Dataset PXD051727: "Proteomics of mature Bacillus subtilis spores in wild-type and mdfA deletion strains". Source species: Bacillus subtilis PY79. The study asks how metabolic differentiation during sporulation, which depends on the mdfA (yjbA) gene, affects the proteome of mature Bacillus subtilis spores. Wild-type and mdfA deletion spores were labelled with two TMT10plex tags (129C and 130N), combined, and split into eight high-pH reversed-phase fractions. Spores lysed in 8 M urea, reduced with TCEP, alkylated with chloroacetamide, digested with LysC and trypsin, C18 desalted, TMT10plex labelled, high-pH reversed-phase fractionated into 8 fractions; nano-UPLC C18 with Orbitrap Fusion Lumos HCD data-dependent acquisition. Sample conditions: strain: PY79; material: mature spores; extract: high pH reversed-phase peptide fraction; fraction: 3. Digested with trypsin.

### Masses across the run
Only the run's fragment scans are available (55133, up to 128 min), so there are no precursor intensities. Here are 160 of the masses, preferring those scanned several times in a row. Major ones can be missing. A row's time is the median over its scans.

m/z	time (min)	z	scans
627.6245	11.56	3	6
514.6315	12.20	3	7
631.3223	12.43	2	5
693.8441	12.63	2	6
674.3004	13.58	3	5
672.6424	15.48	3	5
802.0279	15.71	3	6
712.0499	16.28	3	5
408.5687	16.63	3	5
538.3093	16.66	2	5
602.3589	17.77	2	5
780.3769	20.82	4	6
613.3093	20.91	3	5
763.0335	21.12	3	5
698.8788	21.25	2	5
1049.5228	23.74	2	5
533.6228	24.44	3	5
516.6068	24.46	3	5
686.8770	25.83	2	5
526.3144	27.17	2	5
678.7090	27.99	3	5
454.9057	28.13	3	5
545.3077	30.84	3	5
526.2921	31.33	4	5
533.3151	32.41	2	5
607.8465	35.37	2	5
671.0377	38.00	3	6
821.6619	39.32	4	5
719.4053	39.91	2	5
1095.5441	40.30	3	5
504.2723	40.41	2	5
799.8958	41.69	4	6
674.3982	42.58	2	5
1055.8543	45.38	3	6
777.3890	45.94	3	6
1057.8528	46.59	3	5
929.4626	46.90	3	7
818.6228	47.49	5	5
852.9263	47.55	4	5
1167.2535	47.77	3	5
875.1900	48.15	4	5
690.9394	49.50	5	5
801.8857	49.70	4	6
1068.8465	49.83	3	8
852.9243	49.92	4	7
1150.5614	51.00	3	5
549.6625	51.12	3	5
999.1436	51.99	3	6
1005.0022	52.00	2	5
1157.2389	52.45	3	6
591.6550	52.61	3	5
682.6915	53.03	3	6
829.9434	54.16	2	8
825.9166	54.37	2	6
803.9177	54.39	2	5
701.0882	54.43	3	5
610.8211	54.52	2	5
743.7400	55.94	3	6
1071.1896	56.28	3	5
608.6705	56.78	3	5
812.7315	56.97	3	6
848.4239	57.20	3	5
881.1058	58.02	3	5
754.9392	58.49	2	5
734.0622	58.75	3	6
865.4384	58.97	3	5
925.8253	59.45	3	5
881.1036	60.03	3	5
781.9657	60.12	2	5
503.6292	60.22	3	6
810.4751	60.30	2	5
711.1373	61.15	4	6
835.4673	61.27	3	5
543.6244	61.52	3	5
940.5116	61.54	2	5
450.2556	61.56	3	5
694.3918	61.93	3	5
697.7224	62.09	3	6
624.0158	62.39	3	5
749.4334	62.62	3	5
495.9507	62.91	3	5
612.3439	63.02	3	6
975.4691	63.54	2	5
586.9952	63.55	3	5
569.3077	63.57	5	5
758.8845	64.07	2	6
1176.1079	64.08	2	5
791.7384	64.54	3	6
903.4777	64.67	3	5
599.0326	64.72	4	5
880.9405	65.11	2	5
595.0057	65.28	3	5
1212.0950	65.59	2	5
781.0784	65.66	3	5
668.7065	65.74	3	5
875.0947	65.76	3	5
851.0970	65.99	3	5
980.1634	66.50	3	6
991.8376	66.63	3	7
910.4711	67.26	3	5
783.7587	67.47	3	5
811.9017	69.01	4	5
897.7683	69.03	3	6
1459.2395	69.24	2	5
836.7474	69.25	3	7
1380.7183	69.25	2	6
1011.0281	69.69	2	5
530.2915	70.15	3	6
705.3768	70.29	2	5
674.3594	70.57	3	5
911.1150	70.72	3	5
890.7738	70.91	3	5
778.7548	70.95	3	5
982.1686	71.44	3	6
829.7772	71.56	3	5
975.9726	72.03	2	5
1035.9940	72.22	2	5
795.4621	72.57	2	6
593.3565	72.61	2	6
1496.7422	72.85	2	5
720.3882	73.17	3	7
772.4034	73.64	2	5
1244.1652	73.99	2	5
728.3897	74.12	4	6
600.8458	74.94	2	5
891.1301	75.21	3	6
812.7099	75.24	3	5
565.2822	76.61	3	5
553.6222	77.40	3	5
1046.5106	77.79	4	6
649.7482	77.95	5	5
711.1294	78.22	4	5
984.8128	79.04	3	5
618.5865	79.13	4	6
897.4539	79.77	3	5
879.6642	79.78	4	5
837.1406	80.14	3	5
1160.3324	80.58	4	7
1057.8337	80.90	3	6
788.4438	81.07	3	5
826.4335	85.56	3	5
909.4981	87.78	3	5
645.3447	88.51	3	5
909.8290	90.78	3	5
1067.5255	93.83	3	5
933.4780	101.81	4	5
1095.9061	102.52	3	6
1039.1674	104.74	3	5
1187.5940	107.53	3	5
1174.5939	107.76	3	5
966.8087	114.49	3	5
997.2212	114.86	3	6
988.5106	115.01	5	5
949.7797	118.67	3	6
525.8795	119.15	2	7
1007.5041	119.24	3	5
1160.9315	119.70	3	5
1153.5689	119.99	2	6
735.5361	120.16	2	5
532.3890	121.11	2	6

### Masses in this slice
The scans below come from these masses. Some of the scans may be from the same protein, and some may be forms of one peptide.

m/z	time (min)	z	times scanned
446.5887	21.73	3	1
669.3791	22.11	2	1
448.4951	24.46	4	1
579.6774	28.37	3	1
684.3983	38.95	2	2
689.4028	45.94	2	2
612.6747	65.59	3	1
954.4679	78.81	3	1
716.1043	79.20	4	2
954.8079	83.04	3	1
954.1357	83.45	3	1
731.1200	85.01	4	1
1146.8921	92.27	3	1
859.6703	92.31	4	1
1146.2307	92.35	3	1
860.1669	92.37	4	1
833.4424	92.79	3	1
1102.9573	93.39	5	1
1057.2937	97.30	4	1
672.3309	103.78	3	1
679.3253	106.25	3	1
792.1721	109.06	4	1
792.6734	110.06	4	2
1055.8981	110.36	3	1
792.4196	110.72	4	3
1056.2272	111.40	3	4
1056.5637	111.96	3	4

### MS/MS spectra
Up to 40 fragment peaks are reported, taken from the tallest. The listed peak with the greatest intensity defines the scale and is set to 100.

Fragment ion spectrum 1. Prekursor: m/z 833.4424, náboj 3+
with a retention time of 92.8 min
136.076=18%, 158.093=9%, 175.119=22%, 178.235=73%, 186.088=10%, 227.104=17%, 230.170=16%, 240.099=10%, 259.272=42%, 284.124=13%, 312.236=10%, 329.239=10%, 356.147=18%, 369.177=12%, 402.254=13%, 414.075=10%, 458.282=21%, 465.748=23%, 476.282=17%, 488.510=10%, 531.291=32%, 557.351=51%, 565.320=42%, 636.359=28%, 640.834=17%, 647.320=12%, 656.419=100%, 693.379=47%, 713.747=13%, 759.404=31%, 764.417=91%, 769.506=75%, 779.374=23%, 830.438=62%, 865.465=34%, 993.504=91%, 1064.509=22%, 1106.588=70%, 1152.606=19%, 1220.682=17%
Identified fragments: 175.119 -> y1 +R, 531.291 -> y4 +EQV, 759.404 -> y6 +LD, 830.438 -> y7 +A, 993.504 -> y8 +Y, 1106.588 -> y9 +L, 402.254 -> b2 +(tmt)-TA, 565.320 -> b3 +Y, 636.359 -> b4 +A, 693.379 -> b5 +G, 764.417 -> b6 +A, 865.465 -> b7 +T, 158.093 -> y1-NH3, 186.088 -> int(GQ), 136.076 -> Imm-Y, 230.170 -> cleaved tag
Putative peptide: (tmt)-TAYAGATTGQQLLYALDEQVR
Confidence: very high
Protein: Succinate dehydrogenase flavoprotein subunit (sdhA, P08065)

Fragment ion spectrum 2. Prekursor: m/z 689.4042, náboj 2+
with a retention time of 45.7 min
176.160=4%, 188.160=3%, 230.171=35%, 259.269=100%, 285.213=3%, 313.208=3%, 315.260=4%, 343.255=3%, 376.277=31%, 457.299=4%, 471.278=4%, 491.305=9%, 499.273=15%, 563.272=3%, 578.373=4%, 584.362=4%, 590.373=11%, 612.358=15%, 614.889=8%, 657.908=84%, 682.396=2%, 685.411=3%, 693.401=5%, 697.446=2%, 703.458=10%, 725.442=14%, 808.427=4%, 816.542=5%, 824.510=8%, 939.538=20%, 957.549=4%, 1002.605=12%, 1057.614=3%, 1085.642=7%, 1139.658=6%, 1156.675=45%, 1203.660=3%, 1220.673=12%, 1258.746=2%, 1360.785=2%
Identified fragments: 376.277 -> y1 +K(tmt), 578.373 -> y3 +TT, 693.401 -> y4 +D, 808.427 -> y5 +N(deam), 343.255 -> b1 +(tmt)-I, 457.299 -> b2 +N, 685.411 -> b4 +IN(deam), 315.260 -> a1, 230.171 -> cleaved tag
Putative peptide: (tmt)-ININ(deam)DTTK(tmt)
Confidence: high
Protein: Succinate dehydrogenase flavoprotein subunit (sdhA, P08065)

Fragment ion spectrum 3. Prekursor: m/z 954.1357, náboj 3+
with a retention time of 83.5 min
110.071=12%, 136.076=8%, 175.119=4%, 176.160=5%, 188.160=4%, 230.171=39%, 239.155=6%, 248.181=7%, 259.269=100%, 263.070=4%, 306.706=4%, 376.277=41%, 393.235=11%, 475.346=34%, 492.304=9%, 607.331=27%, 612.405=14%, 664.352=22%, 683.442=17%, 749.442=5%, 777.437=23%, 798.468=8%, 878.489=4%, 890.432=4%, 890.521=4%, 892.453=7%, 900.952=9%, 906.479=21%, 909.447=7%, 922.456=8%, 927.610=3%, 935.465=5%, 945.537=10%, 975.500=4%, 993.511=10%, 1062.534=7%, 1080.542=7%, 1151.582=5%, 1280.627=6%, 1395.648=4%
Identified fragments: 376.277 -> y1 +K(tmt), 475.346 -> y2 +V, 612.405 -> y3 +H, 306.706 -> y3++, 683.442 -> y4 +A, 798.468 -> y5 +D, 945.537 -> y6 +F, 393.235 -> b1 +(tmt)-Y, 492.304 -> b2 +V, 975.500 -> b7-NH3, 1062.534 -> b8-NH3, 110.071 -> Imm-H, 136.076 -> Imm-Y, 230.171 -> cleaved tag
Putative peptide: (tmt)-YVNGLESSAEDM(ox)SSSLFDAHVK(tmt)
Confidence: high
Protein: Succinate dehydrogenase flavoprotein subunit (sdhA, P08065)

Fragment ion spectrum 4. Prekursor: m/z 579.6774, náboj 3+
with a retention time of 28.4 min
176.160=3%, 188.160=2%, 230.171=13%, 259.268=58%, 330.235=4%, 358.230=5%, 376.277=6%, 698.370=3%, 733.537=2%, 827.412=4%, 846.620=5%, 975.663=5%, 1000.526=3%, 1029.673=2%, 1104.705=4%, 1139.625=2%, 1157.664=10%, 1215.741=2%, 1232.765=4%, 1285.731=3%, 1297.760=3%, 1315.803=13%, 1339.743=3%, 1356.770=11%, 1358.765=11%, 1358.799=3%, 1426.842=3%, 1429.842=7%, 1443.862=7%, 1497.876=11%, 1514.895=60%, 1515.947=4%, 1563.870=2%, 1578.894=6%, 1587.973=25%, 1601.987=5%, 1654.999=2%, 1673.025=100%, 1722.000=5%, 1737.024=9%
Identified fragments: 376.277 -> y1 +K(tmt), 733.537 -> y2 +K(tmt), 846.620 -> y3 +L, 975.663 -> y4 +E, 1104.705 -> y5 +E, 1232.765 -> y6 +Q, 358.230 -> b1 +(tmt)-Q, 1215.741 -> y6-NH3, 1315.803 -> y7-CH4SO, 698.370 -> b4-CH4SO, 827.412 -> b5-CH4SO, 1297.760 -> b7-CH4SO, 330.235 -> a1, 1737.024 -> precursor, 230.171 -> cleaved tag
Putative peptide: (tmt)-QM(ox)QEELK(tmt)K(tmt)
Confidence: high
Protein: Sec translocon accessory complex subunit YrbF (yrbF, O32052)

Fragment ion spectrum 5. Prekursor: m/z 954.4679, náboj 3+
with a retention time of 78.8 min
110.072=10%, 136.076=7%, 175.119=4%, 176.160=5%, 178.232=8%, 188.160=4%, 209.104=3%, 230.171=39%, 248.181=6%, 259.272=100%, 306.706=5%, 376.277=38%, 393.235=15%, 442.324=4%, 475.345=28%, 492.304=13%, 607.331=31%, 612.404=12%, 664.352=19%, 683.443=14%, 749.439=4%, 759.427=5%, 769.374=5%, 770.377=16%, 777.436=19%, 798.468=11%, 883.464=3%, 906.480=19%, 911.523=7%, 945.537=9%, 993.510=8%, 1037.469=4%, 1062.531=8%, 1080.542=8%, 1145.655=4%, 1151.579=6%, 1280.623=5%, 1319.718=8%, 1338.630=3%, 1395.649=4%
Relative to scan 3, this peptide measures about 1.00 Da heavier. The peaks in common include that scan's b2, y1, y2, y3, y3++, y4, y5 and y6.
Identified fragments: 376.277 -> y1 +K(tmt), 475.345 -> y2 +V, 612.404 -> y3 +H, 306.706 -> y3++, 683.443 -> y4 +A, 798.468 -> y5 +D, 945.537 -> y6 +F, 1145.655 -> y8 +SL, 1319.718 -> y10 +SS, 393.235 -> b1 +(tmt)-Y, 492.304 -> b2 +V, 607.331 -> b3 +N(deam), 664.352 -> b4 +G, 777.436 -> b5 +L, 906.480 -> b6 +E, 993.510 -> b7 +S, 1080.542 -> b8 +S, 1151.579 -> b9 +A, 1280.623 -> b10 +E, 1395.649 -> b11 +D, 759.427 -> b5-H2O, 1062.531 -> b8-H2O, 749.439 -> a5, 209.104 -> int(AH), 110.072 -> Imm-H, 136.076 -> Imm-Y, 230.171 -> cleaved tag
Putative peptide: (tmt)-YVN(deam)GLESSAEDM(ox)SSSLFDAHVK(tmt)
Confidence: very high
Protein: Succinate dehydrogenase flavoprotein subunit (sdhA, P08065)

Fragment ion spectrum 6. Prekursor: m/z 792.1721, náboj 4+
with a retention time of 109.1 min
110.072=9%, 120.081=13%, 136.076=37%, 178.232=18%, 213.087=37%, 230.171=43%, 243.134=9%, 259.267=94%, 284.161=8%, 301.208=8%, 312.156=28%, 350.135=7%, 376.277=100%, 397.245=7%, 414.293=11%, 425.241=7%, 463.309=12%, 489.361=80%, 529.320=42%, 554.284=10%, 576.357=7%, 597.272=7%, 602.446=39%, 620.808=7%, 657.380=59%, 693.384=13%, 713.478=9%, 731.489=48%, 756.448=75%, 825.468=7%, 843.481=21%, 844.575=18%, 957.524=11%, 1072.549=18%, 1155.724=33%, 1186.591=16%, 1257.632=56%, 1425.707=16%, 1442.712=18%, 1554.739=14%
Identified fragments: 376.277 -> y1 +K(tmt), 489.361 -> y2 +L, 602.446 -> y3 +I, 731.489 -> y4 +E, 844.575 -> y5 +I, 1155.724 -> y8 +PDV, 301.208 -> b1 +(tmt)-A, 414.293 -> b2 +I, 529.320 -> b3 +D, 657.380 -> b4 +Q, 756.448 -> b5 +V, 843.481 -> b6 +S, 957.524 -> b7 +N, 1072.549 -> b8 +D, 1186.591 -> b9 +N, 1257.632 -> b10 +A, 1442.712 -> b12 +QG, 713.478 -> y4-H2O, 825.468 -> b6-H2O, 1554.739 -> b13-NH3, 213.087 -> int(PD), 243.134 -> int(IE), 312.156 -> int(PDV), 350.135 -> int(GEY), 425.241 -> int(LPDV), 554.284 -> int(PDVIE), 136.076 -> Imm-Y, 230.171 -> cleaved tag
Putative peptide: (tmt)-AIDQVSNDNAQGEYYLPDVIEILK(tmt)
Confidence: very high
Protein: Bifunctional protein GlmU (glmU, A0A6M4JBW5)

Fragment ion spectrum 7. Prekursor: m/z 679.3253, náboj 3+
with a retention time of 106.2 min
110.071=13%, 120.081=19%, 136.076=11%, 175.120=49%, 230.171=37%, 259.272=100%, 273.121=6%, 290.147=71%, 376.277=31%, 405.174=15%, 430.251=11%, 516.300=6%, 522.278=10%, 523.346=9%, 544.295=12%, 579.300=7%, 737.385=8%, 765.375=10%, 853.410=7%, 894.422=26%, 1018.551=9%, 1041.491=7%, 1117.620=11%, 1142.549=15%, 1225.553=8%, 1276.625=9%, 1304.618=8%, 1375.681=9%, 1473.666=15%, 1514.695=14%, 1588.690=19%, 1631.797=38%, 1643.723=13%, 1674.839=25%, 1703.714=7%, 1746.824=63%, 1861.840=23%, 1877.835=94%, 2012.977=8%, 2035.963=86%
Identified fragments: no assignments
Putative peptide: none found

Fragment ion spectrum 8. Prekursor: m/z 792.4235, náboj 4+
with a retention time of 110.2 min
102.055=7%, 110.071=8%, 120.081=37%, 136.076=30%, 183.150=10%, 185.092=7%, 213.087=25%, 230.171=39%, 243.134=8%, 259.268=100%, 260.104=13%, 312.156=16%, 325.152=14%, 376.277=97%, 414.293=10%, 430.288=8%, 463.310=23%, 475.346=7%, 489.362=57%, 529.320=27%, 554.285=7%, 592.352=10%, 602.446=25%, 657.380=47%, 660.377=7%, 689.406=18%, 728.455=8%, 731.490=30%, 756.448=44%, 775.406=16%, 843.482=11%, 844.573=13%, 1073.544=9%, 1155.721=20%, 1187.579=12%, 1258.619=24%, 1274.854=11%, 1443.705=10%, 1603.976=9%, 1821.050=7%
Compared with scan 6, this peptide measures about 1.01 Da heavier. Shared peaks include scan 6's b5, b6, y1, y2, y3, y4, y5 and y8. Shifted by that mass: scan 6's b8 to 1073.544, b9 to 1187.579, b10 to 1258.619, b12 to 1443.705.
Identified fragments: 376.277 -> y1 +K(tmt), 489.362 -> y2 +L, 602.446 -> y3 +I, 731.490 -> y4 +E, 844.573 -> y5 +I, 1155.721 -> y8 +PDV, 414.293 -> b2 +(tmt)-AI, 529.320 -> b3 +D, 657.380 -> b4 +Q, 756.448 -> b5 +V, 843.482 -> b6 +S, 1073.544 -> b8 +N(deam)D, 1187.579 -> b9 +N, 1258.619 -> b10 +A, 1443.705 -> b12 +QG, 728.455 -> a5, 185.092 -> int(PD-CO), 213.087 -> int(PD), 243.134 -> int(IE), 312.156 -> int(PDV), 554.285 -> int(PDVIE), 102.055 -> Imm-E, 136.076 -> Imm-Y, 230.171 -> cleaved tag
Putative peptide: (tmt)-AIDQVSN(deam)DNAQGEYYLPDVIEILK(tmt)
Confidence: moderate
Other candidates: (tmt)-AIDQVSNDN(deam)AQGEYYLPDVIEILK(tmt) - very low
Same sequence; the site is what is uncertain.
Protein: Bifunctional protein GlmU (glmU, A0A6M4JBW5)

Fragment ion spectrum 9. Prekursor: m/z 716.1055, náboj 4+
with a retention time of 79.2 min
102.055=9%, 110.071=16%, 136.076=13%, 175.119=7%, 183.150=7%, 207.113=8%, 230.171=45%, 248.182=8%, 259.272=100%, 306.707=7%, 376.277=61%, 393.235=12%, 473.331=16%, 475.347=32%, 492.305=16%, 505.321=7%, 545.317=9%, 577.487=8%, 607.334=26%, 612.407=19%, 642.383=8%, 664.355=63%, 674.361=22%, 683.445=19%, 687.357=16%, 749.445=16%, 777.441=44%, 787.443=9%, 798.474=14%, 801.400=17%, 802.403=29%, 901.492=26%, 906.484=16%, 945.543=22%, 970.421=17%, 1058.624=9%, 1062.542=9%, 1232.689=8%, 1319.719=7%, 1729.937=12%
Same neutral mass as scan 5, in a different charge state and at about the same time. Shared peaks include that scan's y1, y2, y3, y3++, y4, y5, y6 and y10.
Identified fragments: 376.277 -> y1 +K(tmt), 475.347 -> y2 +V, 612.407 -> y3 +H, 306.707 -> y3++, 683.445 -> y4 +A, 798.474 -> y5 +D, 945.543 -> y6 +F, 1058.624 -> y7 +L, 1232.689 -> y9 +SS, 1319.719 -> y10 +S, 393.235 -> b1 +(tmt)-Y, 492.305 -> b2 +V, 607.334 -> b3 +N(deam), 664.355 -> b4 +G, 777.441 -> b5 +L, 906.484 -> b6 +E, 1062.542 -> b8-H2O, 749.445 -> a5, 102.055 -> Imm-E, 110.071 -> Imm-H, 136.076 -> Imm-Y, 230.171 -> cleaved tag
Putative peptide: (tmt)-YVN(deam)GLESSAEDM(ox)SSSLFDAHVK(tmt)
Confidence: very high
Protein: Succinate dehydrogenase flavoprotein subunit (sdhA, P08065)

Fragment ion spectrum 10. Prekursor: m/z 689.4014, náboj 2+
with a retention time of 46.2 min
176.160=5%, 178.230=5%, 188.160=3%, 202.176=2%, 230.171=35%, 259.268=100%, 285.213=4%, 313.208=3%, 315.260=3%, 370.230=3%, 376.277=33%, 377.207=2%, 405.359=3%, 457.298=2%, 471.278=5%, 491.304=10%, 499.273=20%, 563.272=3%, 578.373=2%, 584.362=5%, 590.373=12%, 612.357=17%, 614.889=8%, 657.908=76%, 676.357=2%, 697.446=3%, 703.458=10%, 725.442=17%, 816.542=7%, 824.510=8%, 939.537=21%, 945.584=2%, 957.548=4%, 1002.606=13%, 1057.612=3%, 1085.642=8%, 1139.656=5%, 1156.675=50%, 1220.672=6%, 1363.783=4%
Identified fragments: no assignments
Putative peptide: unassigned

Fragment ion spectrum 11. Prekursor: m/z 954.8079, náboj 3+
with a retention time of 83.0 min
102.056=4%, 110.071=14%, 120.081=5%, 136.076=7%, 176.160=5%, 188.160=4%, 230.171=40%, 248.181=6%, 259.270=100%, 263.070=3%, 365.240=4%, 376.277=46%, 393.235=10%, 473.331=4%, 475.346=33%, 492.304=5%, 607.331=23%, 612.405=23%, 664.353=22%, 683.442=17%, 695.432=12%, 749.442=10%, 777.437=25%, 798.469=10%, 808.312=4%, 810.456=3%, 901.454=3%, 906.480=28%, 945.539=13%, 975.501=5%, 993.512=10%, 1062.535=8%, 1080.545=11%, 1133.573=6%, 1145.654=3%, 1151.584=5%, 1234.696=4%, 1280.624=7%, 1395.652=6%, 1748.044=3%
Identified fragments: 376.277 -> y1 +K(tmt), 475.346 -> y2 +V, 612.405 -> y3 +H, 683.442 -> y4 +A, 798.469 -> y5 +D, 945.539 -> y6 +F, 1145.654 -> y8 +SL, 393.235 -> b1 +(tmt)-Y, 492.304 -> b2 +V, 607.331 -> b3 +N(deam), 664.353 -> b4 +G, 777.437 -> b5 +L, 906.480 -> b6 +E, 993.512 -> b7 +S, 1080.545 -> b8 +S, 1151.584 -> b9 +A, 1280.624 -> b10 +E, 1395.652 -> b11 +D, 975.501 -> b7-H2O, 1062.535 -> b8-H2O, 1133.573 -> b9-H2O, 365.240 -> a1, 749.442 -> a5, 263.070 -> int(DM(ox)), 102.056 -> Imm-E, 110.071 -> Imm-H, 120.081 -> Imm-F, 136.076 -> Imm-Y, 230.171 -> cleaved tag
Putative peptide: (tmt)-YVN(deam)GLESSAEDM(ox)SSSLFDAHVK(tmt) with an M+1 precursor
Confidence: high
Protein: Succinate dehydrogenase flavoprotein subunit (sdhA, P08065)

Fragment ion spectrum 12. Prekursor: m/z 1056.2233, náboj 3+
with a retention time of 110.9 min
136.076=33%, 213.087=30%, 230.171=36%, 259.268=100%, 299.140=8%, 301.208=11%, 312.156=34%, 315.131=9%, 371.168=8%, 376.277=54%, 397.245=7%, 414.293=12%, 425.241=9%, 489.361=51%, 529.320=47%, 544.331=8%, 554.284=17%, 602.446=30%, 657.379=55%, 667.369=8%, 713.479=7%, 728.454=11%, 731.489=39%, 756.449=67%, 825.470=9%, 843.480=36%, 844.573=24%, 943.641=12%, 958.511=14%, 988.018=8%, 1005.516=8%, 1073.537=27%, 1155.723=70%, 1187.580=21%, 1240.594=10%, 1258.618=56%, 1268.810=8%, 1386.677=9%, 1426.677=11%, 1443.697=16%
Relative to scan 6, this peptide measures about 0.99 Da heavier. Recurring here: that scan's b5, b6, y1, y2, y3, y4, y5 and y8. Moved by the same mass: scan 6's b7 to 958.511, b8 to 1073.537, b9 to 1187.580, b10 to 1258.618, b12 to 1443.697.
Identified fragments: 376.277 -> y1 +K(tmt), 489.361 -> y2 +L, 602.446 -> y3 +I, 731.489 -> y4 +E, 844.573 -> y5 +I, 943.641 -> y6 +V, 1155.723 -> y8 +PD, 1268.810 -> y9 +L, 301.208 -> b1 +(tmt)-A, 414.293 -> b2 +I, 529.320 -> b3 +D, 657.379 -> b4 +Q, 756.449 -> b5 +V, 843.480 -> b6 +S, 958.511 -> b7 +N(deam), 1073.537 -> b8 +D, 1187.580 -> b9 +N, 1258.618 -> b10 +A, 1386.677 -> b11 +Q, 1443.697 -> b12 +G, 713.479 -> y4-H2O, 825.470 -> b6-H2O, 1240.594 -> b10-H2O, 1426.677 -> b12-NH3, 728.454 -> a5, 213.087 -> int(PD), 312.156 -> int(PDV), 315.131 -> int(QGE), 371.168 -> int(NAQG), 425.241 -> int(LPDV), 554.284 -> int(PDVIE), 667.369 -> int(PDVIEI), 136.076 -> Imm-Y, 230.171 -> cleaved tag
Putative peptide: (tmt)-AIDQVSN(deam)DNAQGEYYLPDVIEILK(tmt)
Confidence: very high
Protein: Bifunctional protein GlmU (glmU, A0A6M4JBW5)

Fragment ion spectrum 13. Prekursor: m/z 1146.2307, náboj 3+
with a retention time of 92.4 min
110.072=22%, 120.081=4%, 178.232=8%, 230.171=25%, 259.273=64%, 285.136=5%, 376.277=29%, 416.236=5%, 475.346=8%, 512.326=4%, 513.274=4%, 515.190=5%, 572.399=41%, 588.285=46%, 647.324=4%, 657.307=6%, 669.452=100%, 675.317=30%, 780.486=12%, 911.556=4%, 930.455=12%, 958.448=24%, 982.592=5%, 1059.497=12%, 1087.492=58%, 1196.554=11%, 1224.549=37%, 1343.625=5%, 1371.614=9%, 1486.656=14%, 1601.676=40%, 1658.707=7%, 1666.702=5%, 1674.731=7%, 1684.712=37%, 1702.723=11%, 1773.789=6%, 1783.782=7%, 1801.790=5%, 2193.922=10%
Identified fragments: 376.277 -> y1 +K(tmt), 475.346 -> y2 +V, 572.399 -> y3 +P, 669.452 -> y4 +P, 911.556 -> y6 +NQ, 982.592 -> y7 +A, 416.236 -> b2 +(tmt)-GE, 588.285 -> b4 +GD, 675.317 -> b5 +S, 958.448 -> b7 +PW, 1087.492 -> b8 +E, 1224.549 -> b9 +H, 1371.614 -> b10 +F, 1486.656 -> b11 +D, 1601.676 -> b12 +D, 1702.723 -> b13 +T, 1801.790 -> b14 +V, 2193.922 -> b18, 780.486 -> y5-NH3, 657.307 -> b5-H2O, 1684.712 -> b13-H2O, 1783.782 -> b14-H2O, 647.324 -> a5, 930.455 -> a7, 1059.497 -> a8, 1196.554 -> a9, 1343.625 -> a10, 1674.731 -> a13, 1773.789 -> a14, 285.136 -> int(HF), 515.190 -> int(HFDD), 110.072 -> Imm-H, 120.081 -> Imm-F, 230.171 -> cleaved tag
Putative peptide: (tmt)-GEGDSPWEHFDDTVYGGDFLANQPPVK(tmt) with an M+1 precursor
Confidence: very high
Protein: Succinate dehydrogenase flavoprotein subunit (sdhA, P08065)

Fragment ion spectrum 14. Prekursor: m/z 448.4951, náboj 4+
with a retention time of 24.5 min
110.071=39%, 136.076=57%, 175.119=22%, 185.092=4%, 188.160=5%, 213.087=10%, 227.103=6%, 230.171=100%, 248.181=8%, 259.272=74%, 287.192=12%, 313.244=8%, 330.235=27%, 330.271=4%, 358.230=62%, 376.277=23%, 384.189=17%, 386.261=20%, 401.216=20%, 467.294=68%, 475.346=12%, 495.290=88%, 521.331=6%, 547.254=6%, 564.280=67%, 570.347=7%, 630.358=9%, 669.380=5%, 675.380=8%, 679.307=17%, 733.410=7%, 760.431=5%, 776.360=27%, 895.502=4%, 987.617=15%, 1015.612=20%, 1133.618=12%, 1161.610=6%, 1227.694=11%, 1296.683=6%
Identified fragments: 175.119 -> y1 +R, 401.216 -> y3 +PE, 564.280 -> y4 +Y, 679.307 -> y5 +D, 776.360 -> y6 +P, 1133.618 -> y7 +K(tmt), 1296.683 -> y8 +Y, 287.192 -> b1 +(tmt)-G, 358.230 -> b2 +A, 495.290 -> b3 +H, 1015.612 -> b5 +YK(tmt), 1227.694 -> b7 +PD, 384.189 -> y3-NH3, 547.254 -> y4-NH3, 330.235 -> a2, 467.294 -> a3, 987.617 -> a5, 185.092 -> int(PD-CO), 213.087 -> int(PD), 227.103 -> int(PE), 521.331 -> int(YK(tmt)), 570.347 -> int(K(tmt)PD), 733.410 -> int(YK(tmt)PD), 110.071 -> Imm-H, 136.076 -> Imm-Y, 230.171 -> cleaved tag
Putative peptide: (tmt)-GAHYK(tmt)PDYPER
Confidence: very high
Protein: Succinate dehydrogenase flavoprotein subunit (sdhA, P08065)

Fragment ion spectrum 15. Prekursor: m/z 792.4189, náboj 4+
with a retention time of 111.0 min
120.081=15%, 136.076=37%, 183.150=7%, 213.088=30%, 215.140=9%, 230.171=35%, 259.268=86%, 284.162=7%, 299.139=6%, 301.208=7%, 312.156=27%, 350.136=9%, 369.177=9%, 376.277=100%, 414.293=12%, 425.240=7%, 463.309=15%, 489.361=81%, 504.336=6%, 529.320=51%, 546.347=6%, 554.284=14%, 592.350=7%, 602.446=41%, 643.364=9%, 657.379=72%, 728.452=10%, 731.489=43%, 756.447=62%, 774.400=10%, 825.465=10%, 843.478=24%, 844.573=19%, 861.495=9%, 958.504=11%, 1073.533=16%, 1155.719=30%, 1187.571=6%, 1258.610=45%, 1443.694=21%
The same neutral mass as scan 12, at another charge and at about the same time. The peaks in common include that scan's b10, b12, y1, y2, y3, y4, y5 and y8.
Identified fragments: 376.277 -> y1 +K(tmt), 489.361 -> y2 +L, 602.446 -> y3 +I, 731.489 -> y4 +E, 844.573 -> y5 +I, 1155.719 -> y8 +PDV, 301.208 -> b1 +(tmt)-A, 414.293 -> b2 +I, 529.320 -> b3 +D, 657.379 -> b4 +Q, 756.447 -> b5 +V, 843.478 -> b6 +S, 958.504 -> b7 +N(deam), 1073.533 -> b8 +D, 1187.571 -> b9 +N, 1258.610 -> b10 +A, 1443.694 -> b12 +QG, 825.465 -> b6-H2O, 728.452 -> a5, 213.088 -> int(PD), 312.156 -> int(PDV), 350.136 -> int(GEY), 425.240 -> int(LPDV), 554.284 -> int(PDVIE), 136.076 -> Imm-Y, 230.171 -> cleaved tag
Putative peptide: (tmt)-AIDQVSN(deam)DNAQGEYYLPDVIEILK(tmt)
Confidence: very high
Protein: Bifunctional protein GlmU (glmU, A0A6M4JBW5)

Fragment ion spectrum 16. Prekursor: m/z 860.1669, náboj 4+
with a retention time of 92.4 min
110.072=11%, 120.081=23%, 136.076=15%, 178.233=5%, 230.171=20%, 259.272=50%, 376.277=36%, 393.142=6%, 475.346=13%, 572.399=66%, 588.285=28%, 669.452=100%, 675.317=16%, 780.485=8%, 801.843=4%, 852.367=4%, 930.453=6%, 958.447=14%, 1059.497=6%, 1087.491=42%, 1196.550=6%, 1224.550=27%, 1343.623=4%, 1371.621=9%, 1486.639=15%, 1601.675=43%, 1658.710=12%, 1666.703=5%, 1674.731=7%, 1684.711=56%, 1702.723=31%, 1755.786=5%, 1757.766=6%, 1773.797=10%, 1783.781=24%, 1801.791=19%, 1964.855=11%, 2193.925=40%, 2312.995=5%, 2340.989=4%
Identified fragments: 376.277 -> y1 +K(tmt), 475.346 -> y2 +V, 572.399 -> y3 +P, 669.452 -> y4 +P, 588.285 -> b4, 675.317 -> b5 +S, 958.447 -> b7 +PW, 1087.491 -> b8 +E, 1224.550 -> b9 +H, 1371.621 -> b10 +F, 1486.639 -> b11 +D, 1601.675 -> b12 +D, 1702.723 -> b13 +T, 1801.791 -> b14 +V, 1964.855 -> b15 +Y, 2193.925 -> b18 +GGD, 2340.989 -> b19 +F, 780.485 -> y5-NH3, 1684.711 -> b13-H2O, 1783.781 -> b14-H2O, 930.453 -> a7, 1059.497 -> a8, 1196.550 -> a9, 1343.623 -> a10, 1674.731 -> a13, 1773.797 -> a14, 2312.995 -> a19, 393.142 -> int(YGGD), 110.072 -> Imm-H, 120.081 -> Imm-F, 136.076 -> Imm-Y, 230.171 -> cleaved tag
Putative peptide: (tmt)-GEGDSPWEHFDDTVYGGDFLANQPPVK(tmt) with an M+2 precursor
Confidence: low
Other candidates: (tmt)-GEGDSPWEHFDDTVYGGDFLAN(deam)QPPVK(tmt) with an M+1 precursor - low; (tmt)-GEGDSPWEHFDDTVYGGDFLANQ(deam)PPVK(tmt) with an M+1 precursor - very low
The 1 Da shift has two readings: isotope or deamidation.
Protein: Succinate dehydrogenase flavoprotein subunit (sdhA, P08065)

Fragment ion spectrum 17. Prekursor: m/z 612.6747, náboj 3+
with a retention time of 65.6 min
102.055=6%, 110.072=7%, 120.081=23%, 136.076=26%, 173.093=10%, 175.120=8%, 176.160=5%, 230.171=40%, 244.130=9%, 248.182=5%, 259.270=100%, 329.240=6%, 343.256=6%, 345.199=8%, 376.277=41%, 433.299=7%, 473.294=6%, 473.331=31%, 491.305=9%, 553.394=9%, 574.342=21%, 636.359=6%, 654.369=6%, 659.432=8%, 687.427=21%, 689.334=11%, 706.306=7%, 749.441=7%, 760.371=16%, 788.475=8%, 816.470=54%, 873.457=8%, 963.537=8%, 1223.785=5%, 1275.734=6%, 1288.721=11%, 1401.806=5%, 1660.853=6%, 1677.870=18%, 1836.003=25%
Identified fragments: 175.120 -> y1 +R, 1275.734 -> y8, 1288.721 -> b7, 1401.806 -> b8 +L, 636.359 -> b7-NH3++, 1836.003 -> precursor, 102.055 -> Imm-E, 230.171 -> cleaved tag
Putative peptide: (tmt)-TDDK(tmt)IQELMER
Confidence: high
Protein: Succinate dehydrogenase flavoprotein subunit (sdhA, P08065)

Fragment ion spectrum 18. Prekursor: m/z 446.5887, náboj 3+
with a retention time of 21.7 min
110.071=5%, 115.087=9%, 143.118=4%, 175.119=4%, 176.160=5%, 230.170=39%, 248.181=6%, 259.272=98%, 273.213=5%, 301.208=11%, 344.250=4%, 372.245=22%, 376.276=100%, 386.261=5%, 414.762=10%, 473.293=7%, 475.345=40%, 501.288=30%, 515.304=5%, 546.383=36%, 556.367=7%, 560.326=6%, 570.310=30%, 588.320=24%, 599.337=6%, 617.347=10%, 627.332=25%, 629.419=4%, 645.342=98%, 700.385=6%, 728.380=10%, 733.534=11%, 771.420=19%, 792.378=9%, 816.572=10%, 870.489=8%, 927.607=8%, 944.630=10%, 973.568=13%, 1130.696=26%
Identified fragments: 376.276 -> y1 +K(tmt), 475.345 -> y2 +V, 546.383 -> y3 +A, 301.208 -> b1 +(tmt)-A, 372.245 -> b2 +A, 501.288 -> b3 +E, 588.320 -> b4 +S, 645.342 -> b5 +G, 792.378 -> b6 +M(ox), 629.419 -> y4-CH4SO, 570.310 -> b4-H2O, 627.332 -> b5-H2O, 728.380 -> b6-CH4SO, 273.213 -> a1, 344.250 -> a2, 473.293 -> a3, 560.326 -> a4, 617.347 -> a5, 230.170 -> cleaved tag
Putative peptide: (tmt)-AAESGM(ox)AVK(tmt)
Confidence: very high
Protein: Succinate dehydrogenase flavoprotein subunit (sdhA, P08065)

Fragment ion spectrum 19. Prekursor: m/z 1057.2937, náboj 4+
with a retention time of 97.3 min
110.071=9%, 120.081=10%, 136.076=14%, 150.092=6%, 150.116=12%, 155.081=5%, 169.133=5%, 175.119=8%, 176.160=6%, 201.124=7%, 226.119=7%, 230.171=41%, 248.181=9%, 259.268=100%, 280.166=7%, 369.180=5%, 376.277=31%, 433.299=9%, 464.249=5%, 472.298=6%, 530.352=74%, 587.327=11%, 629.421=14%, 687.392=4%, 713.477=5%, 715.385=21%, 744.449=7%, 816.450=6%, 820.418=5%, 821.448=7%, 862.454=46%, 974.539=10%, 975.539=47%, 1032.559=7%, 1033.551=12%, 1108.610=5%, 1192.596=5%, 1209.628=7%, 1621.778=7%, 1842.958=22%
Identified fragments: 376.277 -> y1 +K(tmt), 433.299 -> y2 +G, 530.352 -> y3 +P, 629.421 -> y4 +V, 744.449 -> y5 +D, 974.539 -> y7 +TE, 472.298 -> b2 +(tmt)-IE, 587.327 -> b3 +D, 715.385 -> b5 +GA, 862.454 -> b6 +F, 975.539 -> b7 +I, 1032.559 -> b8 +G, 1192.596 -> b9 +C(cam), 1621.778 -> b13, 687.392 -> a5, 155.081 -> int(PG), 201.124 -> int(VT), 369.180 -> int(DVPG), 120.081 -> Imm-F, 136.076 -> Imm-Y, 230.171 -> cleaved tag
Putative peptide: (tmt)-IEDGAFIGC(cam)NSN(deam)LVAPVTVGEGAYVAAGSTVTEDVPGK(tmt) with an M+2 precursor
Confidence: low
Other candidates: (tmt)-IEDGAFIGC(cam)N(deam)SNLVAPVTVGEGAYVAAGSTVTEDVPGK(tmt) with an M+2 precursor - very low
Protein: Bifunctional protein GlmU (glmU, A0A6M4JBW5)

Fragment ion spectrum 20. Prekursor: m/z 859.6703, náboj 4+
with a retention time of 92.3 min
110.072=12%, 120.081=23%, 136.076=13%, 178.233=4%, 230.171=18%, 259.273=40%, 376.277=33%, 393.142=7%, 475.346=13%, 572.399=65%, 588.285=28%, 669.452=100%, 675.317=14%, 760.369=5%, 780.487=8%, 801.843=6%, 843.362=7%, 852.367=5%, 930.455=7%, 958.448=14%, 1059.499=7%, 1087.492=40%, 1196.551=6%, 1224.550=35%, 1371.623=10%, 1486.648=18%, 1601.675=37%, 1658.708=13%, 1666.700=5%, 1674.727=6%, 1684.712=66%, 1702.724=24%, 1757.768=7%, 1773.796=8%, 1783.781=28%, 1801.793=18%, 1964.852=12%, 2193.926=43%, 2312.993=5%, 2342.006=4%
Identified fragments: 376.277 -> y1 +K(tmt), 475.346 -> y2 +V, 572.399 -> y3 +P, 669.452 -> y4 +P, 588.285 -> b4, 675.317 -> b5 +S, 958.448 -> b7 +PW, 1087.492 -> b8 +E, 1224.550 -> b9 +H, 1371.623 -> b10 +F, 1486.648 -> b11 +D, 1601.675 -> b12 +D, 1702.724 -> b13 +T, 1801.793 -> b14 +V, 1964.852 -> b15 +Y, 2193.926 -> b18 +GGD, 780.487 -> y5-NH3, 1684.712 -> b13-H2O, 1783.781 -> b14-H2O, 930.455 -> a7, 1059.499 -> a8, 1196.551 -> a9, 1674.727 -> a13, 1773.796 -> a14, 393.142 -> int(YGGD), 110.072 -> Imm-H, 120.081 -> Imm-F, 136.076 -> Imm-Y, 230.171 -> cleaved tag
Putative peptide: (tmt)-GEGDSPWEHFDDTVYGGDFLANQPPVK(tmt)
Confidence: very high
Protein: Succinate dehydrogenase flavoprotein subunit (sdhA, P08065)

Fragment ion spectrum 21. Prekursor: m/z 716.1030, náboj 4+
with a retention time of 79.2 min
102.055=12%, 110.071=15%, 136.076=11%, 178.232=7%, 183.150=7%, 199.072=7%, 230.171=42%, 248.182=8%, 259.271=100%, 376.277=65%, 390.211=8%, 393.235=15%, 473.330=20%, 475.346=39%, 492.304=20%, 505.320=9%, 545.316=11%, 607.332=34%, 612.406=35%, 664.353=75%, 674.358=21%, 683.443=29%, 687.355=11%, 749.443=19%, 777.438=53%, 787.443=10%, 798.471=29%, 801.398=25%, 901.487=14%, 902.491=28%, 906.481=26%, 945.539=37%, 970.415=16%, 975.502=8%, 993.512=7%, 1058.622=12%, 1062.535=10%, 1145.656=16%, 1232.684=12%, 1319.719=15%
The same neutral mass as scan 5, in a different charge state and at about the same time. Recurring here: scan 5's y1, y2, y3, y4, y5, y6, y8 and y10.
Identified fragments: 376.277 -> y1 +K(tmt), 475.346 -> y2 +V, 612.406 -> y3 +H, 683.443 -> y4 +A, 798.471 -> y5 +D, 945.539 -> y6 +F, 1058.622 -> y7 +L, 1145.656 -> y8 +S, 1232.684 -> y9 +S, 1319.719 -> y10 +S, 393.235 -> b1 +(tmt)-Y, 492.304 -> b2 +V, 607.332 -> b3 +N(deam), 664.353 -> b4 +G, 777.438 -> b5 +L, 906.481 -> b6 +E, 993.512 -> b7 +S, 975.502 -> b7-H2O, 1062.535 -> b8-H2O, 749.443 -> a5, 102.055 -> Imm-E, 110.071 -> Imm-H, 136.076 -> Imm-Y, 230.171 -> cleaved tag
Putative peptide: (tmt)-YVN(deam)GLESSAEDM(ox)SSSLFDAHVK(tmt)
Confidence: very high
Protein: Succinate dehydrogenase flavoprotein subunit (sdhA, P08065)

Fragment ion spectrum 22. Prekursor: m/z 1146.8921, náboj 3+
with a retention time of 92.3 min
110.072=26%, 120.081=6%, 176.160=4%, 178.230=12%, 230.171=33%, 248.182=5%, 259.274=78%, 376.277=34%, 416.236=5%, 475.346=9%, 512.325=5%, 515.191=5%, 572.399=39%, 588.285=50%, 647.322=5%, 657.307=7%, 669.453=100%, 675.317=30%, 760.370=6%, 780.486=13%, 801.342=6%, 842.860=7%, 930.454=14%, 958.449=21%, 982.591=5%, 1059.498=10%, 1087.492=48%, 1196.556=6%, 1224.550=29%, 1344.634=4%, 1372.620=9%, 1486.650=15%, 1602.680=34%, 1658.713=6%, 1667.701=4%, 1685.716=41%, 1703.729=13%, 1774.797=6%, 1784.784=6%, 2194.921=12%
Identified fragments: 376.277 -> y1 +K(tmt), 475.346 -> y2 +V, 572.399 -> y3 +P, 669.453 -> y4 +P, 982.591 -> y7 +ANQ, 416.236 -> b2 +(tmt)-GE, 588.285 -> b4 +GD, 675.317 -> b5 +S, 958.449 -> b7 +PW, 1087.492 -> b8 +E, 1224.550 -> b9 +H, 1486.650 -> b11 +FD, 801.342 -> b12++ +D, 780.486 -> y5-NH3, 657.307 -> b5-H2O, 842.860 -> b13-H2O++, 647.322 -> a5, 930.454 -> a7, 1059.498 -> a8, 1196.556 -> a9, 515.191 -> int(HFDD), 110.072 -> Imm-H, 120.081 -> Imm-F, 230.171 -> cleaved tag
Putative peptide: (tmt)-GEGDSPWEHFDDTVYGGDFLANQPPVK(tmt) with an M+3 precursor
Confidence: very high
Protein: Succinate dehydrogenase flavoprotein subunit (sdhA, P08065)

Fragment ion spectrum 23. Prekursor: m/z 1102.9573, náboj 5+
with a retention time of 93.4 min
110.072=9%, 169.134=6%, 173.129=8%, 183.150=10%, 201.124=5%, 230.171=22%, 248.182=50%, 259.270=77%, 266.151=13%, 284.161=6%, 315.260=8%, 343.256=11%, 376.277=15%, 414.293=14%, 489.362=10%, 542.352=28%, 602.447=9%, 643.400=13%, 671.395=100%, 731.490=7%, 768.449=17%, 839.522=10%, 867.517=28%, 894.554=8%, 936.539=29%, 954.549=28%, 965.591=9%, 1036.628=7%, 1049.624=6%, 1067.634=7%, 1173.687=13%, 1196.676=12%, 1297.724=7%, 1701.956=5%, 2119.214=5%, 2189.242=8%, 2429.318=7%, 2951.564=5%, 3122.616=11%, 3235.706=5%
Identified fragments: no assignments
Putative peptide: no reliable match

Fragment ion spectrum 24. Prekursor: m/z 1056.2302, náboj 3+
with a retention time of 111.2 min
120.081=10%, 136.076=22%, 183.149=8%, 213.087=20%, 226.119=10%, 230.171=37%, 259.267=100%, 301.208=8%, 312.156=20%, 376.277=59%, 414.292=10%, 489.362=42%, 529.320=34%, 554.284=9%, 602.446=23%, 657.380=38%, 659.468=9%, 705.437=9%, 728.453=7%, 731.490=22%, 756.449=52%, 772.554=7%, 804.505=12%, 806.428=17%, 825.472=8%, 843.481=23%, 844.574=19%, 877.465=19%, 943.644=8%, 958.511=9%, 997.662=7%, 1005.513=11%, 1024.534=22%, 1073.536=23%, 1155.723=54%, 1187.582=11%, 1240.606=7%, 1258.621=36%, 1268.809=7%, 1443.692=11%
The same precursor as scan 12 and at about the same time. The peaks in common include scan 12's y1, y2, y3, y4, y5, y6, y8 and y9.
Identified fragments: 376.277 -> y1 +K(tmt), 489.362 -> y2 +L, 602.446 -> y3 +I, 731.490 -> y4 +E, 844.574 -> y5 +I, 943.644 -> y6 +V, 1155.723 -> y8 +PD, 1268.809 -> y9 +L, 301.208 -> b1 +(tmt)-A, 414.292 -> b2 +I, 529.320 -> b3 +D, 657.380 -> b4 +Q, 756.449 -> b5 +V, 843.481 -> b6 +S, 958.511 -> b7 +N(deam), 1073.536 -> b8 +D, 1187.582 -> b9 +N, 1258.621 -> b10 +A, 1443.692 -> b12 +QG, 825.472 -> b6-H2O, 1240.606 -> b10-H2O, 728.453 -> a5, 213.087 -> int(PD), 312.156 -> int(PDV), 554.284 -> int(PDVIE), 136.076 -> Imm-Y, 230.171 -> cleaved tag
Putative peptide: (tmt)-AIDQVSN(deam)DNAQGEYYLPDVIEILK(tmt)
Confidence: very high
Protein: Bifunctional protein GlmU (glmU, A0A6M4JBW5)

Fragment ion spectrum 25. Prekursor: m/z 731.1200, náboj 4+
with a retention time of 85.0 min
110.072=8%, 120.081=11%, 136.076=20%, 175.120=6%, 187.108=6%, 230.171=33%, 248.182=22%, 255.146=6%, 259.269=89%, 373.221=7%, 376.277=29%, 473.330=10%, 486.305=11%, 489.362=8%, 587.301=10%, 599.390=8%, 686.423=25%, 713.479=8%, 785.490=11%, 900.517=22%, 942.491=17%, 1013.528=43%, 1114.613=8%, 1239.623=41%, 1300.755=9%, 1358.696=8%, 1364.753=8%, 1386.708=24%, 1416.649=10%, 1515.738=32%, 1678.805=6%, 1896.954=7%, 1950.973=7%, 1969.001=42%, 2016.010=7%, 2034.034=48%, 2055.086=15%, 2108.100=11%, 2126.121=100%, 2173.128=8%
Identified fragments: 175.120 -> y1 +R, 373.221 -> y3 +TP, 486.305 -> y4 +I, 599.390 -> y5 +L, 686.423 -> y6 +S, 785.490 -> y7 +V, 900.517 -> y8 +D, 1114.613 -> y10 +DV, 942.491 -> b6, 1013.528 -> b7 +A, 1239.623 -> b9 +PE, 1515.738 -> b11 +FE, 1678.805 -> b12 +Y, 255.146 -> y2-NH3, 110.072 -> Imm-H, 120.081 -> Imm-F, 136.076 -> Imm-Y, 230.171 -> cleaved tag
Putative peptide: (tmt)-HVSPYEAPEFEYQDVDVSLITPR with an M+1 precursor
Confidence: very high
Protein: Succinate dehydrogenase flavoprotein subunit (sdhA, P08065)

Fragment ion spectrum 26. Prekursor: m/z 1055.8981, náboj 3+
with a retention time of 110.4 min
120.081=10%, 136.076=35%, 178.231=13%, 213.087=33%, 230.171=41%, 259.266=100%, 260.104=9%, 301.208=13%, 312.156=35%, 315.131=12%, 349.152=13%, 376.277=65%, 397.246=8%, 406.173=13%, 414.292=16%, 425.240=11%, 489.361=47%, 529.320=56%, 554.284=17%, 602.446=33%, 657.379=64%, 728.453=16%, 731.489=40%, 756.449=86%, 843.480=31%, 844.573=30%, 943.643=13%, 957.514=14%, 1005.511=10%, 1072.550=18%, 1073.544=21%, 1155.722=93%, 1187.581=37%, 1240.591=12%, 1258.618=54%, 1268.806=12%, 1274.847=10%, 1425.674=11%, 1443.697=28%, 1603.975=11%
The same neutral mass as scan 6, at another charge. Recurring here: that scan's b6, b8, y1, y2, y3, y4, y5 and y8.
Identified fragments: 376.277 -> y1 +K(tmt), 489.361 -> y2 +L, 602.446 -> y3 +I, 731.489 -> y4 +E, 844.573 -> y5 +I, 943.643 -> y6 +V, 1155.722 -> y8 +PD, 1268.806 -> y9 +L, 301.208 -> b1 +(tmt)-A, 414.292 -> b2 +I, 529.320 -> b3 +D, 657.379 -> b4 +Q, 756.449 -> b5 +V, 843.480 -> b6 +S, 1072.550 -> b8 +ND, 1425.674 -> b12-NH3, 728.453 -> a5, 213.087 -> int(PD), 312.156 -> int(PDV), 315.131 -> int(QGE), 425.240 -> int(LPDV), 554.284 -> int(PDVIE), 136.076 -> Imm-Y, 230.171 -> cleaved tag
Putative peptide: (tmt)-AIDQVSNDNAQGEYYLPDVIEILK(tmt)
Confidence: very high
Protein: Bifunctional protein GlmU (glmU, A0A6M4JBW5)

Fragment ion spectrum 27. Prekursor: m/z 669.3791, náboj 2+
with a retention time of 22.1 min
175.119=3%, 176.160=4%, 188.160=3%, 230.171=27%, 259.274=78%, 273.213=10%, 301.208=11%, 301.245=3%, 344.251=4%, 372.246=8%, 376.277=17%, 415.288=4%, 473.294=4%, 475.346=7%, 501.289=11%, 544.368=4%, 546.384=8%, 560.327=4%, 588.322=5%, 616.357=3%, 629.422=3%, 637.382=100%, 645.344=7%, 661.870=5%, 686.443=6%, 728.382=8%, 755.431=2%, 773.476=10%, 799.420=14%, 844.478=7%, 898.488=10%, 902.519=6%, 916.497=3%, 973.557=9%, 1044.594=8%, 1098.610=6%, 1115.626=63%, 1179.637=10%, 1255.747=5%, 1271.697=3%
The same neutral mass as scan 18, in a different charge state and at about the same time. The peaks in common include scan 18's b1, b2, b3, b4, b5, y1, y2 and y3.
Identified fragments: 376.277 -> y1 +K(tmt), 475.346 -> y2 +V, 546.384 -> y3 +A, 301.208 -> b1 +(tmt)-A, 372.246 -> b2 +A, 501.289 -> b3 +E, 588.322 -> b4 +S, 645.344 -> b5 +G, 629.422 -> y4-CH4SO, 686.443 -> y5-CH4SO, 773.476 -> y6-CH4SO, 902.519 -> y7-CH4SO, 973.557 -> y8-CH4SO, 728.382 -> b6-CH4SO, 799.420 -> b7-CH4SO, 898.488 -> b8-CH4SO, 273.213 -> a1, 344.251 -> a2, 473.294 -> a3, 560.327 -> a4, 637.382 -> precursor-CH4SO++, 230.171 -> cleaved tag
Putative peptide: (tmt)-AAESGM(ox)AVK(tmt)
Confidence: very high
Protein: Succinate dehydrogenase flavoprotein subunit (sdhA, P08065)

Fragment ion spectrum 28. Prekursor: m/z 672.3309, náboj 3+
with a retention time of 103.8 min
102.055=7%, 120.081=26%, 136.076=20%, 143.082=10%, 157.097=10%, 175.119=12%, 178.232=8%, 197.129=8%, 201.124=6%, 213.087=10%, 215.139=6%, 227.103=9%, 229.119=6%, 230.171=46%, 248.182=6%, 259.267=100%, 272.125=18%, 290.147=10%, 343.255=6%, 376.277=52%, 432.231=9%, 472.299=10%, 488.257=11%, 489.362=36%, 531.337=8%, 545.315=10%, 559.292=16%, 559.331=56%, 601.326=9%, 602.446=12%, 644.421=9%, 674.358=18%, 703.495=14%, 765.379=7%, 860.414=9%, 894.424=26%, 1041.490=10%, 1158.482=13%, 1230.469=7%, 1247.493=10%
Identified fragments: 175.119 -> y1 +R, 290.147 -> y2 +D, 860.414 -> y8, 765.379 -> b4, 894.424 -> b5 +E, 1041.490 -> b6 +F, 102.055 -> Imm-E, 120.081 -> Imm-F, 136.076 -> Imm-Y, 230.171 -> cleaved tag
Putative peptide: (tmt)-YEGWEFLGAVLDDDR with an M+1 precursor
Confidence: moderate
Protein: Succinate dehydrogenase flavoprotein subunit (sdhA, P08065), if the peptide is right

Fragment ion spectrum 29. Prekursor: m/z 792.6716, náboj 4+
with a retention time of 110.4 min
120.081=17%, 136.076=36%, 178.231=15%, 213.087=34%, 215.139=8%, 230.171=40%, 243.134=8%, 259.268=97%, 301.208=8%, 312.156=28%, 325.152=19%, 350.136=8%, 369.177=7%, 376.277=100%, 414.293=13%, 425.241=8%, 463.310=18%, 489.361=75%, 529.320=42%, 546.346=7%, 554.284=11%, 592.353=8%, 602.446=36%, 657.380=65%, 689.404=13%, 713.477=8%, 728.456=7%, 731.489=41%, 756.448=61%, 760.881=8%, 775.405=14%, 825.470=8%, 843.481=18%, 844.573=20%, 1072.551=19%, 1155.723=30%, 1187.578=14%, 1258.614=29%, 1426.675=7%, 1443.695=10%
Identified fragments: 376.277 -> y1 +K(tmt), 489.361 -> y2 +L, 602.446 -> y3 +I, 731.489 -> y4 +E, 844.573 -> y5 +I, 1155.723 -> y8 +PDV, 301.208 -> b1 +(tmt)-A, 414.293 -> b2 +I, 529.320 -> b3 +D, 657.380 -> b4 +Q, 756.448 -> b5 +V, 843.481 -> b6 +S, 1072.551 -> b8 +ND, 1187.578 -> b9 +N(deam), 1258.614 -> b10 +A, 1443.695 -> b12 +QG, 713.477 -> y4-H2O, 825.470 -> b6-H2O, 1426.675 -> b12-NH3, 728.456 -> a5, 213.087 -> int(PD), 215.139 -> int(IE-CO), 243.134 -> int(IE), 312.156 -> int(PDV), 350.136 -> int(GEY), 425.241 -> int(LPDV), 554.284 -> int(PDVIE), 136.076 -> Imm-Y, 230.171 -> cleaved tag
Putative peptide: (tmt)-AIDQVSNDN(deam)AQGEYYLPDVIEILK(tmt) with an M+1 precursor
Confidence: high
Protein: Bifunctional protein GlmU (glmU, A0A6M4JBW5)

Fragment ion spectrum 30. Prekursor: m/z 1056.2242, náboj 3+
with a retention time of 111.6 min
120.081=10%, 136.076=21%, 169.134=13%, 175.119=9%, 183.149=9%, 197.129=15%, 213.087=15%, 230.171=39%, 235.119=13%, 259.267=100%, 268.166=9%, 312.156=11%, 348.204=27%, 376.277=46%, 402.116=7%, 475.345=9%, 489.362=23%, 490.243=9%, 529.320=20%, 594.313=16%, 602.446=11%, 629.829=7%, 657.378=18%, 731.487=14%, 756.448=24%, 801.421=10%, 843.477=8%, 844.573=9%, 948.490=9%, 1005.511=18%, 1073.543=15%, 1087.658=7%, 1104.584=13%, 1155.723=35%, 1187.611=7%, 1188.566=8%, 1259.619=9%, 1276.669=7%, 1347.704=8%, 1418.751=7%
The same precursor as scan 12. Shared peaks include scan 12's b6, b8, y1, y2, y3, y4, y5 and y8.
Identified fragments: 376.277 -> y1 +K(tmt), 489.362 -> y2 +L, 602.446 -> y3 +I, 731.487 -> y4 +E, 844.573 -> y5 +I, 1155.723 -> y8 +PDV, 529.320 -> b3 +(tmt)-AID, 657.378 -> b4 +Q, 756.448 -> b5 +V, 843.477 -> b6 +S, 1073.543 -> b8 +N(deam)D, 312.156 -> int(PDV), 136.076 -> Imm-Y, 230.171 -> cleaved tag
Putative peptide: (tmt)-AIDQVSN(deam)DNAQGEYYLPDVIEILK(tmt)
Confidence: moderate
Protein: Bifunctional protein GlmU (glmU, A0A6M4JBW5), if the peptide is right

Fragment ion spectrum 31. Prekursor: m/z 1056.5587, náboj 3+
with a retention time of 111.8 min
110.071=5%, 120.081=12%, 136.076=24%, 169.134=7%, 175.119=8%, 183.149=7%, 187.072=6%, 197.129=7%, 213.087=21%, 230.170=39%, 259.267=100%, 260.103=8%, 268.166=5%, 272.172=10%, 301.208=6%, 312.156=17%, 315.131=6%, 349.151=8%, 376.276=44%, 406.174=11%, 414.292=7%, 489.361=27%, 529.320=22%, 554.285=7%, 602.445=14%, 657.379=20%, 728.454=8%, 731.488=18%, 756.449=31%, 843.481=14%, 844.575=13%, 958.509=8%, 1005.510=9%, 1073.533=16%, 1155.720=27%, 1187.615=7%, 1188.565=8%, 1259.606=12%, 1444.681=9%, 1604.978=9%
Relative to scan 24, the neutral mass is about 0.99 Da heavier. Shared peaks include that scan's b7, b8, y1, y2, y3, y4, y5 and y8. Shifted by that mass: scan 24's b9 to 1188.565, b10 to 1259.606, b12 to 1444.681.
Identified fragments: 376.276 -> y1 +K(tmt), 489.361 -> y2 +L, 602.445 -> y3 +I, 731.488 -> y4 +E, 844.575 -> y5 +I, 1155.720 -> y8 +PDV, 301.208 -> b1 +(tmt)-A, 414.292 -> b2 +I, 529.320 -> b3 +D, 657.379 -> b4 +Q, 756.449 -> b5 +V, 843.481 -> b6 +S, 958.509 -> b7 +N(deam), 1073.533 -> b8 +D, 1188.565 -> b9 +N(deam), 1259.606 -> b10 +A, 1444.681 -> b12 +QG, 728.454 -> a5, 187.072 -> int(N(deam)A), 213.087 -> int(PD), 312.156 -> int(PDV), 315.131 -> int(N(deam)AQ), 554.285 -> int(PDVIE), 136.076 -> Imm-Y, 230.170 -> cleaved tag
Putative peptide: (tmt)-AIDQVSN(deam)DN(deam)AQGEYYLPDVIEILK(tmt)
Confidence: very high
Protein: Bifunctional protein GlmU (glmU, A0A6M4JBW5)

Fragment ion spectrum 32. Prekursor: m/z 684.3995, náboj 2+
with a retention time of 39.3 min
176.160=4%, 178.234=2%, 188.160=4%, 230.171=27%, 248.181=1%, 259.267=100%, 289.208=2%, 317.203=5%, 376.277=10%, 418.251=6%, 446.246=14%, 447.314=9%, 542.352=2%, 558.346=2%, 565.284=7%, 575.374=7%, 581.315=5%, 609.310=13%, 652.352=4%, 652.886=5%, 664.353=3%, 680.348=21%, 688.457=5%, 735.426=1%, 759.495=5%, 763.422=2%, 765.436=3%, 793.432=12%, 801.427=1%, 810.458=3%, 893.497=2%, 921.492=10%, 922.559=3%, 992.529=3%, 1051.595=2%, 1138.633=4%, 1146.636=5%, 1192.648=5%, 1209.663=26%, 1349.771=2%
Identified fragments: 376.277 -> y1 +K(tmt), 447.314 -> y2 +A, 575.374 -> y3 +Q, 688.457 -> y4 +L, 759.495 -> y5 +A, 922.559 -> y6 +Y, 1051.595 -> y7 +E, 317.203 -> b1 +(tmt)-S, 446.246 -> b2 +E, 609.310 -> b3 +Y, 680.348 -> b4 +A, 793.432 -> b5 +L, 921.492 -> b6 +Q, 992.529 -> b7 +A, 558.346 -> y3-NH3, 289.208 -> a1, 418.251 -> a2, 581.315 -> a3, 652.352 -> a4, 765.436 -> a5, 893.497 -> a6, 230.171 -> cleaved tag
Putative peptide: (tmt)-SEYALQAK(tmt)
Confidence: very high
Protein: Bifunctional protein GlmU (glmU, A0A6M4JBW5)

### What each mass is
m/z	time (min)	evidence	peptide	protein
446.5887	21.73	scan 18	(tmt)-AAESGM(ox)AVK(tmt)	sdhA
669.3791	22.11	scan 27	(tmt)-AAESGM(ox)AVK(tmt)	sdhA
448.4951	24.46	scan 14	(tmt)-GAHYK(tmt)PDYPER	sdhA
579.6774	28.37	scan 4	(tmt)-QM(ox)QEELK(tmt)K(tmt)	yrbF
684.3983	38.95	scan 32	(tmt)-SEYALQAK(tmt)	glmU
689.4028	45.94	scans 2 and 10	(tmt)-ININ(deam)DTTK(tmt)	sdhA
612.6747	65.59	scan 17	(tmt)-TDDK(tmt)IQELMER	sdhA
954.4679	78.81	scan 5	(tmt)-YVN(deam)GLESSAEDM(ox)SSSLFDAHVK(tmt)	sdhA
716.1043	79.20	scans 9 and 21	(tmt)-YVN(deam)GLESSAEDM(ox)SSSLFDAHVK(tmt)	sdhA
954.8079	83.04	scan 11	(tmt)-YVN(deam)GLESSAEDM(ox)SSSLFDAHVK(tmt) with an M+1 precursor	sdhA
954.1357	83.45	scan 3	(tmt)-YVNGLESSAEDM(ox)SSSLFDAHVK(tmt)	sdhA
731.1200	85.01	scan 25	(tmt)-HVSPYEAPEFEYQDVDVSLITPR with an M+1 precursor	sdhA
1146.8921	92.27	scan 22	(tmt)-GEGDSPWEHFDDTVYGGDFLANQPPVK(tmt) with an M+3 precursor	sdhA
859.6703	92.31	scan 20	(tmt)-GEGDSPWEHFDDTVYGGDFLANQPPVK(tmt)	sdhA
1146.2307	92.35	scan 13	(tmt)-GEGDSPWEHFDDTVYGGDFLANQPPVK(tmt) with an M+1 precursor	sdhA
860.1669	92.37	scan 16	(tmt)-GEGDSPWEHFDDTVYGGDFLANQPPVK(tmt) with an M+2 precursor (uncertain)	sdhA
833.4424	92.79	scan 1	(tmt)-TAYAGATTGQQLLYALDEQVR	sdhA
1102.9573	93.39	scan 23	not assigned	-
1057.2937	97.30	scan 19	(tmt)-IEDGAFIGC(cam)NSN(deam)LVAPVTVGEGAYVAAGSTVTEDVPGK(tmt) with an M+2 precursor (uncertain)	glmU
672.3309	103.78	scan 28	(tmt)-YEGWEFLGAVLDDDR with an M+1 precursor (uncertain)	sdhA, if the peptide is right
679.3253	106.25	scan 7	not assigned	-
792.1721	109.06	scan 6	(tmt)-AIDQVSNDNAQGEYYLPDVIEILK(tmt)	glmU
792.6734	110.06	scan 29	(tmt)-AIDQVSNDN(deam)AQGEYYLPDVIEILK(tmt) with an M+1 precursor	glmU
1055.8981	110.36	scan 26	(tmt)-AIDQVSNDNAQGEYYLPDVIEILK(tmt)	glmU
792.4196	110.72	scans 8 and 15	(tmt)-AIDQVSN(deam)DNAQGEYYLPDVIEILK(tmt)	glmU
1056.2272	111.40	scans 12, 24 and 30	(tmt)-AIDQVSN(deam)DNAQGEYYLPDVIEILK(tmt)	glmU
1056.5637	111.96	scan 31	(tmt)-AIDQVSN(deam)DN(deam)AQGEYYLPDVIEILK(tmt)	glmU

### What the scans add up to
- Scans 1, 2, 3, 5, 9, 11, 13, 14, 16, 17, 18, 20, 21, 22, 25 and 27: 8 peptides of Succinate dehydrogenase flavoprotein subunit (sdhA, P08065). These scans cover residues 22-30, 57-83, 124-144, 409-430, 475-485, 489-496, 530-540 and 553-575 of its 586 residues. Scan 28 may belong here too.
- Scans 6, 8, 12, 15, 19, 24, 26, 29, 31 and 32: 3 peptides of Bifunctional protein GlmU (glmU, A0A6M4JBW5). These scans cover residues 68-75, 184-207 and 397-434 of its 456 residues. Scan 30 may belong here too.